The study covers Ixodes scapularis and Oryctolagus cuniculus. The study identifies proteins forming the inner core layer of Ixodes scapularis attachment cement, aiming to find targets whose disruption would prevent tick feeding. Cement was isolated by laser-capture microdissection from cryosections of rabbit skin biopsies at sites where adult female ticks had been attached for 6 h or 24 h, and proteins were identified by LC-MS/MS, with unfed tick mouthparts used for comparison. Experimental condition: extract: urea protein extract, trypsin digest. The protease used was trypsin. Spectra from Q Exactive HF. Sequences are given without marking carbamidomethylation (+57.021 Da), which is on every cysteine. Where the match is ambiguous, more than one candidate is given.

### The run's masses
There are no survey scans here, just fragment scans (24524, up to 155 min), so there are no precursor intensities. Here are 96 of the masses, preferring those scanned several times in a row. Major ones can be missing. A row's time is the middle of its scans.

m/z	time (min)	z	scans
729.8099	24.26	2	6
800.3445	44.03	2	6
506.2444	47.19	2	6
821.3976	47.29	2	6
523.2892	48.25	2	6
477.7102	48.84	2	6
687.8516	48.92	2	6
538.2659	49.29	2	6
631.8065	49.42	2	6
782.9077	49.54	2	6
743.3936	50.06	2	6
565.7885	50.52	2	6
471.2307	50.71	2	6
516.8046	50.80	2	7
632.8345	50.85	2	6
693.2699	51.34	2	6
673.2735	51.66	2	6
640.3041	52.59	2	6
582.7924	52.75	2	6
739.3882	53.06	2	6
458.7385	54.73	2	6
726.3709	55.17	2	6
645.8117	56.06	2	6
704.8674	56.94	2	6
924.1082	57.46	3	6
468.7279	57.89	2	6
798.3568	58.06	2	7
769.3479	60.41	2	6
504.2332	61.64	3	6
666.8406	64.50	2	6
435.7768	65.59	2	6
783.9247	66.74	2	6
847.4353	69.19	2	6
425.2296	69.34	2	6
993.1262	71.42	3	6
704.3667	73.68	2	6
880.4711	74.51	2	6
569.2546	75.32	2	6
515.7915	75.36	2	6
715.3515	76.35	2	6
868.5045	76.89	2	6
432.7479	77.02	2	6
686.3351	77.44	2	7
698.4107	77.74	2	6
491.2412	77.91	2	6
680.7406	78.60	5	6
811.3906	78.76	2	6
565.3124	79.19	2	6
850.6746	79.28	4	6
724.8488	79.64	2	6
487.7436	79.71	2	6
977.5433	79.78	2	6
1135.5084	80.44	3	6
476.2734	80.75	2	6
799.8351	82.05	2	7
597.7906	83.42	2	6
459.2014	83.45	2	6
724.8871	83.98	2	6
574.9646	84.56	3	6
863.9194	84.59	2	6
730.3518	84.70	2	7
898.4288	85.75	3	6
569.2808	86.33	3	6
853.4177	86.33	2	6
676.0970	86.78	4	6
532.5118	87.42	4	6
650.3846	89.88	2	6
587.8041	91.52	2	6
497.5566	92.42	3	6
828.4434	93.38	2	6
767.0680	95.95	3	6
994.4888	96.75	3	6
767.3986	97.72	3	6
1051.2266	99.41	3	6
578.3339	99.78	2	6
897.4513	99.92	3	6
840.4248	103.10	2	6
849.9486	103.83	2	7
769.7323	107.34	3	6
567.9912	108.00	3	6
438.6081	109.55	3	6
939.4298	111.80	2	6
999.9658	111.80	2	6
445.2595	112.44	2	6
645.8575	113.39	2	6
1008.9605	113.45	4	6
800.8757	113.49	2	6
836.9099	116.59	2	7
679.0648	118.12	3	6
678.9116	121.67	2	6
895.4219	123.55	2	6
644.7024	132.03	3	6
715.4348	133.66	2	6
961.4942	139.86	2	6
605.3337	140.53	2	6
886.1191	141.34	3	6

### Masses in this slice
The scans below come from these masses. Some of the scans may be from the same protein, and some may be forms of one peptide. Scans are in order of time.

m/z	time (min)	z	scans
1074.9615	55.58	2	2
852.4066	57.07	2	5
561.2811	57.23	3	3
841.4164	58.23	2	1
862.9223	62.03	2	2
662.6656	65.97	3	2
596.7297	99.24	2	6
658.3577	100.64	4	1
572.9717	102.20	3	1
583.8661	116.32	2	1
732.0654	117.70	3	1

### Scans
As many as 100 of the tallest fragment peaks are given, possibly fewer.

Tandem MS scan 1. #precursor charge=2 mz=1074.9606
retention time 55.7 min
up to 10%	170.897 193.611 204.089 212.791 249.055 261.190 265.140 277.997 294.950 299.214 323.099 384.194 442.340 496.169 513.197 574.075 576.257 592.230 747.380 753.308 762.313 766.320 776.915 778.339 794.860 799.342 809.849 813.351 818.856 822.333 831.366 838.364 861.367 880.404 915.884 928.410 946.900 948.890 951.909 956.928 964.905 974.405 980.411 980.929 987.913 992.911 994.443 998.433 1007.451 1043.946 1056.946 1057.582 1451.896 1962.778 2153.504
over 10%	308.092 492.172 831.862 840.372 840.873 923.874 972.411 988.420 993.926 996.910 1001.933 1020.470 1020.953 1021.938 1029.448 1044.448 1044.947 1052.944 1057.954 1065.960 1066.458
Match: not identified

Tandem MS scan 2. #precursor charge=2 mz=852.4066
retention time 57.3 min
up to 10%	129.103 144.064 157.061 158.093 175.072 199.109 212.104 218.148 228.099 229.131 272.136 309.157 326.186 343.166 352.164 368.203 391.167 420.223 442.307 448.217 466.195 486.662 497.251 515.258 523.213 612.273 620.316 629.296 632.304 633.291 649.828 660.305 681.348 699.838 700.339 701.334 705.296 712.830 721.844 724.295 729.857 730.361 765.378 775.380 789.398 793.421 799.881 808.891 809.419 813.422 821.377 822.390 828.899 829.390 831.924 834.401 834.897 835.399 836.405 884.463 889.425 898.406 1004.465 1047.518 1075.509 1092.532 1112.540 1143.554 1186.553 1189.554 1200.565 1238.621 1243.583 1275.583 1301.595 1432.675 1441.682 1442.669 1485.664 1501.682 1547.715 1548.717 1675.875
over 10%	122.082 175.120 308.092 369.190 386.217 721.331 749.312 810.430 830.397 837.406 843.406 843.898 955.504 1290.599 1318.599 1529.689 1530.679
Match: not identified

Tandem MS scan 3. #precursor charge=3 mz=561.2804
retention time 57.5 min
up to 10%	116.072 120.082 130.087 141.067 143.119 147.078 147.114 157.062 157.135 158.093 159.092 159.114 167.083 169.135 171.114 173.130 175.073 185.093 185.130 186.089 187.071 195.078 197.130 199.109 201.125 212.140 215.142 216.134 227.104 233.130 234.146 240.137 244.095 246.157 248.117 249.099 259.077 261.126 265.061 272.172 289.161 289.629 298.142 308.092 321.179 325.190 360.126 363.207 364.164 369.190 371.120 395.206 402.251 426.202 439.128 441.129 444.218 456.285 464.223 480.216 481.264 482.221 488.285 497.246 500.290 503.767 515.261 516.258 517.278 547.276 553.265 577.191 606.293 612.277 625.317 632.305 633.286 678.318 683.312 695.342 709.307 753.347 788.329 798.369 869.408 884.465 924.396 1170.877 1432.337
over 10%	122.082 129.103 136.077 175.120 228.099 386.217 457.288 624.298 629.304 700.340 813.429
Match: SSAPTGPEAAIANEPNR - 99%
Fragment ions:
| m/z | ion |
|---|---|
| 175.12 | y1 +R |
| 289.16 | y2 +N |
| 386.22 | y3 +P |
| 515.26 | y4 +E |
| 629.30 | y5 +N |
| 700.34 | y6 +A |
| 813.43 | y7 +I |
| 884.47 | y8 +A |
| 175.07 | b2 +SS |
| 798.37 | b9 |
| 869.41 | b10 +A |
| 158.09 | y1-NH3 |
| 369.19 | y3-NH3 |
| 497.25 | y4-H2O |
| 612.28 | y5-NH3 |
| 683.31 | y6-NH3 |
| 157.06 | b2-H2O |
| 228.10 | b3-H2O |
| 426.20 | b5-H2O |
| 147.08 | a2 |
| 298.14 | int(PEA) |
| 553.27 | int(PTGPEA) |

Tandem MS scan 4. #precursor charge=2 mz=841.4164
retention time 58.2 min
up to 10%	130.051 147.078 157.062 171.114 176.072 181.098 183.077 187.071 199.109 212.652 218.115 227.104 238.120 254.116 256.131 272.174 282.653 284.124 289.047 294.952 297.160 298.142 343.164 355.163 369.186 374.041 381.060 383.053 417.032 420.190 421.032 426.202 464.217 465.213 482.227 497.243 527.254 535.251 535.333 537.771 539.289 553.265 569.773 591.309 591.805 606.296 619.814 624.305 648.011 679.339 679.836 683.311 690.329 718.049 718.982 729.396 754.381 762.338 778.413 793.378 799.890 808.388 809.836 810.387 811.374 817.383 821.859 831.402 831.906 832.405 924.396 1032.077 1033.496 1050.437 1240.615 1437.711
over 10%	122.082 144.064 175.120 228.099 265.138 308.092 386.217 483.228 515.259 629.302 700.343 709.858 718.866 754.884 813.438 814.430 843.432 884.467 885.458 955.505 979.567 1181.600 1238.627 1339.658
Same neutral mass as scan 3, in a different charge state. The peaks in common include that scan's y1, y3, y4, y5, y6, y7 and y8.
Match: SSAPTGPEAAIANEPNR - 99%
Fragment ions:
| m/z | ion |
|---|---|
| 175.12 | y1 +R |
| 386.22 | y3 +PN |
| 515.26 | y4 +E |
| 629.30 | y5 +N |
| 700.34 | y6 +A |
| 813.44 | y7 +I |
| 884.47 | y8 +A |
| 955.51 | y9 +A |
| 1181.60 | y11 +PE |
| 591.31 | y11++ |
| 1238.63 | y12 +G |
| 619.81 | y12++ |
| 1339.66 | y13 +T |
| 718.87 | y14++ +P |
| 754.38 | y15++ +A |
| 343.16 | b4 |
| 369.19 | y3-NH3 |
| 683.31 | y6-NH3 |
| 709.86 | y14-H2O++ |
| 157.06 | b2-H2O |
| 228.10 | b3-H2O |
| 426.20 | b5-H2O |
| 483.23 | b6-H2O |
| 147.08 | a2 |
| 218.12 | a3 |
| 832.41 | prec-H2O++ |
| 171.11 | int(PT-CO) |
| 181.10 | int(PT-H2O) |
| 199.11 | int(PT) |
| 227.10 | int(PE) |
| 238.12 | int(SAP-H2O) |
| 256.13 | int(SAP) |
| 298.14 | int(PEA) |
| 355.16 | int(GPEA) |
| 482.23 | int(PTGPE) |
| 553.27 | int(PTGPEA) |

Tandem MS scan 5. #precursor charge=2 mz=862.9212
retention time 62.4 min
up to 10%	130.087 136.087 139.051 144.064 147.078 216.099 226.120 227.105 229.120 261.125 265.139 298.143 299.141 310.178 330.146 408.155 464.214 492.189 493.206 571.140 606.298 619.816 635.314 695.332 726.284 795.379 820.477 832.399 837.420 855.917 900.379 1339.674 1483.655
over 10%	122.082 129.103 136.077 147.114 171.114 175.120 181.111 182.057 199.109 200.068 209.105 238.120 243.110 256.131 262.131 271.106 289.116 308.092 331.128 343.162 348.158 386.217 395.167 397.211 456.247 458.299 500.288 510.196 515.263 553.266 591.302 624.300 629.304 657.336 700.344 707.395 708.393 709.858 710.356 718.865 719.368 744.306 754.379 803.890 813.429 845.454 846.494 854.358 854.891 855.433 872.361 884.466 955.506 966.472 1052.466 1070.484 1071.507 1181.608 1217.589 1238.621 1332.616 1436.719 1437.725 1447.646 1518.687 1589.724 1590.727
Relative to scan 3, the neutral mass is about 43.01 Da heavier. Shared peaks include scan 3's y1, y3, y4, y5, y6, y7 and y8.
Match: [+43.0058]-SSAPTGPEAAIANEPNR - 85%; or none of these - 15%
Fragment ions:
| m/z | ion |
|---|---|
| 175.12 | y1 +R |
| 386.22 | y3 +PN |
| 515.26 | y4 +E |
| 629.30 | y5 +N |
| 700.34 | y6 +A |
| 813.43 | y7 +I |
| 884.47 | y8 +A |
| 955.51 | y9 +A |
| 1181.61 | y11 +PE |
| 591.30 | y11++ |
| 1238.62 | y12 +G |
| 619.82 | y12++ |
| 1339.67 | y13 +T |
| 1436.72 | y14 +P |
| 718.87 | y14++ |
| 754.38 | y15++ +A |
| 289.12 | b3 +[+43.0058]-SSA |
| 709.86 | y14-H2O++ |
| 710.36 | y14-NH3++ |
| 200.07 | b2-H2O |
| 271.11 | b3-H2O |
| 261.13 | a3 |
| 238.12 | int(SAP-H2O) |
| 256.13 | int(SAP) |
| 298.14 | int(PEA) |
| 553.27 | int(PTGPEA) |
| 719.37 | y14++ isotope |
| 1437.73 | y14 isotope |

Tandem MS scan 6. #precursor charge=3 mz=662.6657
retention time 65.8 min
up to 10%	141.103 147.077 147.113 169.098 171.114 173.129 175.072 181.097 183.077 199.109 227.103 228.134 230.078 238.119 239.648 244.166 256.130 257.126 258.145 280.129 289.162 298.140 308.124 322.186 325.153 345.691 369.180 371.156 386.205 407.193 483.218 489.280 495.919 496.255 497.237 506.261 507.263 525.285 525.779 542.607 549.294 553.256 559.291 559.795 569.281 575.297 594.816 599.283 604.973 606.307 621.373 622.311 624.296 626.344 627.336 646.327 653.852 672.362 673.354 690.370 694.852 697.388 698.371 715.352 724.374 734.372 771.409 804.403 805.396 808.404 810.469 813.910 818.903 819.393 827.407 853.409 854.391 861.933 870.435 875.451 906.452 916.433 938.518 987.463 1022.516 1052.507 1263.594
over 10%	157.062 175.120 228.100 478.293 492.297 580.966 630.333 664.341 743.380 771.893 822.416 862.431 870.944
Against scan 3, this peptide measures about 304.16 Da heavier. Shared peaks include that scan's b2 and y1. Shifted by that mass: that scan's y3 to 690.37 (y5 here).
Match: SSAPTGPEAAIANEPN[+0.9840]RFR - 99%
Fragment ions:
| m/z | ion |
|---|---|
| 175.12 | y1 +R |
| 322.19 | y2 +F |
| 478.29 | y3 +R |
| 239.65 | y3++ |
| 690.37 | y5 +PN[+0.9840] |
| 345.69 | y5++ |
| 559.29 | y9++ |
| 594.82 | y10++ +A |
| 630.33 | y11++ +A |
| 694.85 | y12++ +E |
| 743.38 | y13++ +P |
| 771.89 | y14++ +G |
| 822.42 | y15++ +T |
| 870.94 | y16++ +P |
| 580.97 | y16+++ |
| 906.45 | y17++ +A |
| 175.07 | b2 +SS |
| 673.35 | y5-NH3 |
| 916.43 | y7-NH3 |
| 987.46 | y8-NH3 |
| 734.37 | y13-H2O++ |
| 813.91 | y15-NH3++ |
| 861.93 | y16-H2O++ |
| 862.43 | y16-NH3++ |
| 157.06 | b2-H2O |
| 228.10 | b3-H2O |
| 325.15 | b4-H2O |
| 483.22 | b6-H2O |
| 147.08 | a2 |
| 141.10 | int(AP-CO) |
| 169.10 | int(AP) |
| 171.11 | int(PT-CO) |
| 181.10 | int(PT-H2O) |
| 199.11 | int(PT) |
| 227.10 | int(PE) |
| 238.12 | int(SAP-H2O) |
| 256.13 | int(SAP) |
| 280.13 | int(PEA-H2O) |
| 298.14 | int(PEA) |
| 369.18 | int(PEAA) |

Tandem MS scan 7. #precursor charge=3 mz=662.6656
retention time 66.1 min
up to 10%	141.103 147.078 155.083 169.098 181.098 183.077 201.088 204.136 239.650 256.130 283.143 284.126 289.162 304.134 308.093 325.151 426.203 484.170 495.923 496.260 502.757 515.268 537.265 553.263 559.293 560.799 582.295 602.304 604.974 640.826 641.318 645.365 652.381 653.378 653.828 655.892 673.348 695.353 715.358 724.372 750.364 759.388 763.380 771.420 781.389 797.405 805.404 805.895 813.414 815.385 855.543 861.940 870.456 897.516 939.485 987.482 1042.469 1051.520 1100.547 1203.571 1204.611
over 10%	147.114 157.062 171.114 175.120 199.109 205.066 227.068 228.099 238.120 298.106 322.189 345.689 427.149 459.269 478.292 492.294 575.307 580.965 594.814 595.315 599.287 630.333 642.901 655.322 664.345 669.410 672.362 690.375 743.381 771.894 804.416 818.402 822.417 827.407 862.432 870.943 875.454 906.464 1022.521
Same precursor as scan 6 and at about the same time. The peaks in common include that scan's y10++, y11++, y13++, y14++, y15++, y16++, y16+++ and y17++.
Match: SSAPTGPEAAIANEPN[+0.9840]RFR - 98%
Fragment ions:
| m/z | ion |
|---|---|
| 175.12 | y1 +R |
| 322.19 | y2 +F |
| 478.29 | y3 +R |
| 239.65 | y3++ |
| 690.38 | y5 +PN[+0.9840] |
| 345.69 | y5++ |
| 502.76 | y8++ +ANE |
| 559.29 | y9++ +I |
| 594.81 | y10++ +A |
| 630.33 | y11++ +A |
| 743.38 | y13++ +PE |
| 771.89 | y14++ +G |
| 822.42 | y15++ +T |
| 870.94 | y16++ +P |
| 580.97 | y16+++ |
| 906.46 | y17++ +A |
| 575.31 | y4-H2O |
| 673.35 | y5-NH3 |
| 1100.55 | y9-NH3 |
| 763.38 | y14-NH3++ |
| 813.41 | y15-H2O++ |
| 861.94 | y16-H2O++ |
| 862.43 | y16-NH3++ |
| 157.06 | b2-H2O |
| 228.10 | b3-H2O |
| 325.15 | b4-H2O |
| 426.20 | b5-H2O |
| 147.08 | a2 |
| 141.10 | int(AP-CO) |
| 155.08 | int(GP) |
| 169.10 | int(AP) |
| 171.11 | int(PT-CO) |
| 181.10 | int(PT-H2O) |
| 183.08 | int(EA-H2O) |
| 199.11 | int(PT) |
| 201.09 | int(EA) |
| 238.12 | int(SAP-H2O) |
| 256.13 | int(SAP) |
| 284.13 | int(GPE) |
| 553.26 | int(PTGPEA) |
| 595.32 | y10++ isotope |

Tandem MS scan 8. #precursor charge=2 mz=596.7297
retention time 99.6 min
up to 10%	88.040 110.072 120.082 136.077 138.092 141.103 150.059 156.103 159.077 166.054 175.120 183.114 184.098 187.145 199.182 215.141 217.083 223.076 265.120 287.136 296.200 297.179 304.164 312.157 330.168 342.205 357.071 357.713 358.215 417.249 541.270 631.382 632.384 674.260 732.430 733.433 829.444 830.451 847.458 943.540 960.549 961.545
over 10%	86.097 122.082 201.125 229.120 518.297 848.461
Match: no peptide assigned

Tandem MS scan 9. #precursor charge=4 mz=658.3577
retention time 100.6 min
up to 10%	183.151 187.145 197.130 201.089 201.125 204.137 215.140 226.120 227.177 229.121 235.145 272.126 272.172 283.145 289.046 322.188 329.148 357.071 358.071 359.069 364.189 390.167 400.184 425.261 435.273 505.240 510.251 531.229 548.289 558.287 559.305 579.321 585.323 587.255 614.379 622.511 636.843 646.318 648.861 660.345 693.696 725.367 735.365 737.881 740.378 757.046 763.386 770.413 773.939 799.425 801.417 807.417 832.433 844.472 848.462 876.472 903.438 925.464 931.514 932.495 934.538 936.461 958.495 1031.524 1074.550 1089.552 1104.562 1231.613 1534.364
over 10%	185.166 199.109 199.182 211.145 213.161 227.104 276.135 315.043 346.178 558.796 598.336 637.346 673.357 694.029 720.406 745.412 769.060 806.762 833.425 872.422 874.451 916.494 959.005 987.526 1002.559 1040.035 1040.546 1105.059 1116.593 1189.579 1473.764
Match: VLLPEYGGTKVEIDNKEFYIFR - 99%
Fragment ions:
| m/z | ion |
|---|---|
| 322.19 | y2 +FR |
| 435.27 | y3 +I |
| 598.34 | y4 +Y |
| 745.41 | y5 +F |
| 874.45 | y6 +E |
| 1002.56 | y7 +K |
| 1116.59 | y8 +N |
| 558.80 | y8++ |
| 1231.61 | y9 +D |
| 1473.76 | y11 +EI |
| 958.50 | y16++ |
| 1040.04 | y17++ +Y |
| 693.70 | y17+++ |
| 1104.56 | y18++ +E |
| 769.06 | y19+++ +P |
| 806.76 | y20+++ +L |
| 213.16 | b2 +VL |
| 770.41 | b20+++ |
| 1031.52 | y17-NH3++ |
| 1089.55 | b19-H2O++ |
| 185.17 | a2 |
| 183.15 | int(LP-CO) |
| 199.11 | int(PE-CO) |
| 199.18 | int(LL-CO) |
| 201.13 | int(VE-CO) |
| 211.15 | int(LP) |
| 227.10 | int(PE) |
| 227.18 | int(LL) |
| 229.12 | int(VE) |
| 390.17 | int(PEY) |
| 694.03 | y17+++ isotope |
| 959.01 | y16++ isotope |
| 1105.06 | y18++ isotope |

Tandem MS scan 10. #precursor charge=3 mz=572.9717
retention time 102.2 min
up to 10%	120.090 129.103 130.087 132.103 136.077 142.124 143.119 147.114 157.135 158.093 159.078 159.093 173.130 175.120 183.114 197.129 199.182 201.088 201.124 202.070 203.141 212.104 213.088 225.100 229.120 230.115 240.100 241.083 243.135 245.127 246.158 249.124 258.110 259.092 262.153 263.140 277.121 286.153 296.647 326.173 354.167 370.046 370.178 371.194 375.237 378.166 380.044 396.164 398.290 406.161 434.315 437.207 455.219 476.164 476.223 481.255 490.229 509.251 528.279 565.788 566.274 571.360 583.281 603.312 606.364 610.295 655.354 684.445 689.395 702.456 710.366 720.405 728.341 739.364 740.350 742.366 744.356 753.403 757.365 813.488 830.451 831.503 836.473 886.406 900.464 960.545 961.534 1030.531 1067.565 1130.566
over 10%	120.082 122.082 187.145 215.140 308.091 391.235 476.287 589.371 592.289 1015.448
Match: HSGNLTFEEILTISR - 99%
Fragment ions:
| m/z | ion |
|---|---|
| 175.12 | y1 +R |
| 262.15 | y2 +S |
| 375.24 | y3 +I |
| 476.29 | y4 +T |
| 589.37 | y5 +L |
| 702.46 | y6 +I |
| 831.50 | y7 +E |
| 960.55 | y8 +E |
| 225.10 | b2 +HS |
| 396.16 | b4 +GN |
| 509.25 | b5 +L |
| 610.30 | b6 +T |
| 757.37 | b7 +F |
| 886.41 | b8 +E |
| 1015.45 | b9 +E |
| 158.09 | y1-NH3 |
| 245.13 | y2-NH3 |
| 571.36 | y5-H2O |
| 684.45 | y6-H2O |
| 813.49 | y7-H2O |
| 592.29 | b6-H2O |
| 296.65 | b6-H2O++ |
| 739.36 | b7-H2O |
| 740.35 | b7-NH3 |
| 370.18 | b7-H2O++ |
| 481.26 | a5 |
| 378.17 | int(TFE) |
| 406.16 | int(FEE) |
| 120.08 | imm(F) |
Probable co-eluting peptide: TIQELTEFM[+15.9949]SKPFK, charge 3, m/z 572.30; its peaks: y1 147.11, b2 215.14, y3 391.24, y5 606.36, y6 753.40, y9 1130.57

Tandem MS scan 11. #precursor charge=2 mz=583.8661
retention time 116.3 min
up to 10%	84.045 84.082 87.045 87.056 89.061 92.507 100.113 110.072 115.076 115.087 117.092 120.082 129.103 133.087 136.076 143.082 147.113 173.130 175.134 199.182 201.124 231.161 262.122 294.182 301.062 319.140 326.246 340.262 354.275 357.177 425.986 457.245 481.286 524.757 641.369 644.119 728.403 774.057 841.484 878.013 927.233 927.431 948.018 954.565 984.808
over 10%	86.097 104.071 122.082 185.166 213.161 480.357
Match: LVLLSAIYFK - 99%
Fragment ions:
| m/z | ion |
|---|---|
| 147.11 | y1 +K |
| 294.18 | y2 +F |
| 457.25 | y3 +Y |
| 641.37 | y5 +AI |
| 728.40 | y6 +S |
| 841.48 | y7 +L |
| 954.57 | y8 +L |
| 213.16 | b2 +LV |
| 326.25 | b3 +L |
| 129.10 | y1-H2O |
| 185.17 | a2 |
| 173.13 | int(LS-CO) |
| 201.12 | int(LS) |
| 84.08 | imm(K-NH3) |
| 86.10 | imm(L/I) |
| 120.08 | imm(F) |
| 136.08 | imm(Y) |

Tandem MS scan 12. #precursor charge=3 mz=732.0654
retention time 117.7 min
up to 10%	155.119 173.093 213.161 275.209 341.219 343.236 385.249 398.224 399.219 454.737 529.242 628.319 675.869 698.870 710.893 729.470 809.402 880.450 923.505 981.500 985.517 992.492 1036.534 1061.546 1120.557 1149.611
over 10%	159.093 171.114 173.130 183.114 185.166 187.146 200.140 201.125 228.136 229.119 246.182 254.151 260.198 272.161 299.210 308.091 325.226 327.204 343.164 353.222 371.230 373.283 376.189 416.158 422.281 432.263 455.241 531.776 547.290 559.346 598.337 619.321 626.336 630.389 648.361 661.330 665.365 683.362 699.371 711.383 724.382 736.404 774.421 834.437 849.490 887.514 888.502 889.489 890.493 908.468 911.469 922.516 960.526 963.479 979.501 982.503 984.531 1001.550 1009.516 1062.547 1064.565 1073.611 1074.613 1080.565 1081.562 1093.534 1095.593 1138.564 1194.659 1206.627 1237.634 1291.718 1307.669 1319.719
Match: VEFLHGPQATLNLINDWVK - 99%
Fragment ions:
| m/z | ion |
|---|---|
| 246.18 | y2 +VK |
| 432.26 | y3 +W |
| 547.29 | y4 +D |
| 661.33 | y5 +N |
| 774.42 | y6 +I |
| 887.51 | y7 +L |
| 1001.55 | y8 +N |
| 229.12 | b2 +VE |
| 376.19 | b3 +F |
| 626.34 | b5 +LH |
| 683.36 | b6 +G |
| 908.47 | b8 +PQ |
| 454.74 | b8++ |
| 979.50 | b9 +A |
| 1080.57 | b10 +T |
| 1307.67 | b12 +LN |
| 710.89 | b13++ +L |
| 984.53 | y8-NH3 |
| 699.37 | y12-NH3++ |
| 1062.55 | b10-H2O |
| 531.78 | b10-H2O++ |
| 201.13 | a2 |
| 598.34 | a5 |
| 341.22 | int(LNL) |
| 343.16 | int(IND) |
| 398.22 | int(FLH) |
| 416.16 | int(NDW) |
| 455.24 | int(FLHG) |
| 529.24 | int(INDW) |
| 159.09 | imm(W) |
| 1081.56 | b10 isotope |

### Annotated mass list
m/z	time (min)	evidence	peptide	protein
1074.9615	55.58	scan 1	unassigned	-
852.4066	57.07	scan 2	unassigned	-
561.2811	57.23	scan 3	SSAPTGPEAAIANEPNR	Cuticular protein, putative (B7PRE4)
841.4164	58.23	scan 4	SSAPTGPEAAIANEPNR	Cuticular protein, putative (B7PRE4)
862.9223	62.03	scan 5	[+43.0058]-SSAPTGPEAAIANEPNR	Cuticular protein, putative (B7PRE4)
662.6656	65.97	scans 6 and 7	SSAPTGPEAAIANEPN[+0.9840]RFR	Cuticular protein, putative (B7PRE4)
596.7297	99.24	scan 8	unassigned	-
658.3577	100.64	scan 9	VLLPEYGGTKVEIDNKEFYIFR	10 kDa heat shock protein, mitochondrial (B7PEU9)
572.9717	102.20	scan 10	HSGNLTFEEILTISR	Large ribosomal subunit protein uL11 (Q4PMC4)
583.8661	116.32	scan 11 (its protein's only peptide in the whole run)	LVLLSAIYFK	Putative blood meal-induced serine protease inhibitor (A0A4D5S2M2) (rests on one peptide)
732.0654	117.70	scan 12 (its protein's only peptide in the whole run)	VEFLHGPQATLNLINDWVK	Putative blood meal-induced serine protease inhibitor (A0A4D5RJ50) (rests on one peptide)

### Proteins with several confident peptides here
- Scans 3, 4, 5, 6 and 7: 2 peptides of Cuticular protein, putative (IscW_ISCW008454, B7PRE4). These scans cover residues 103-121 of its 122 residues.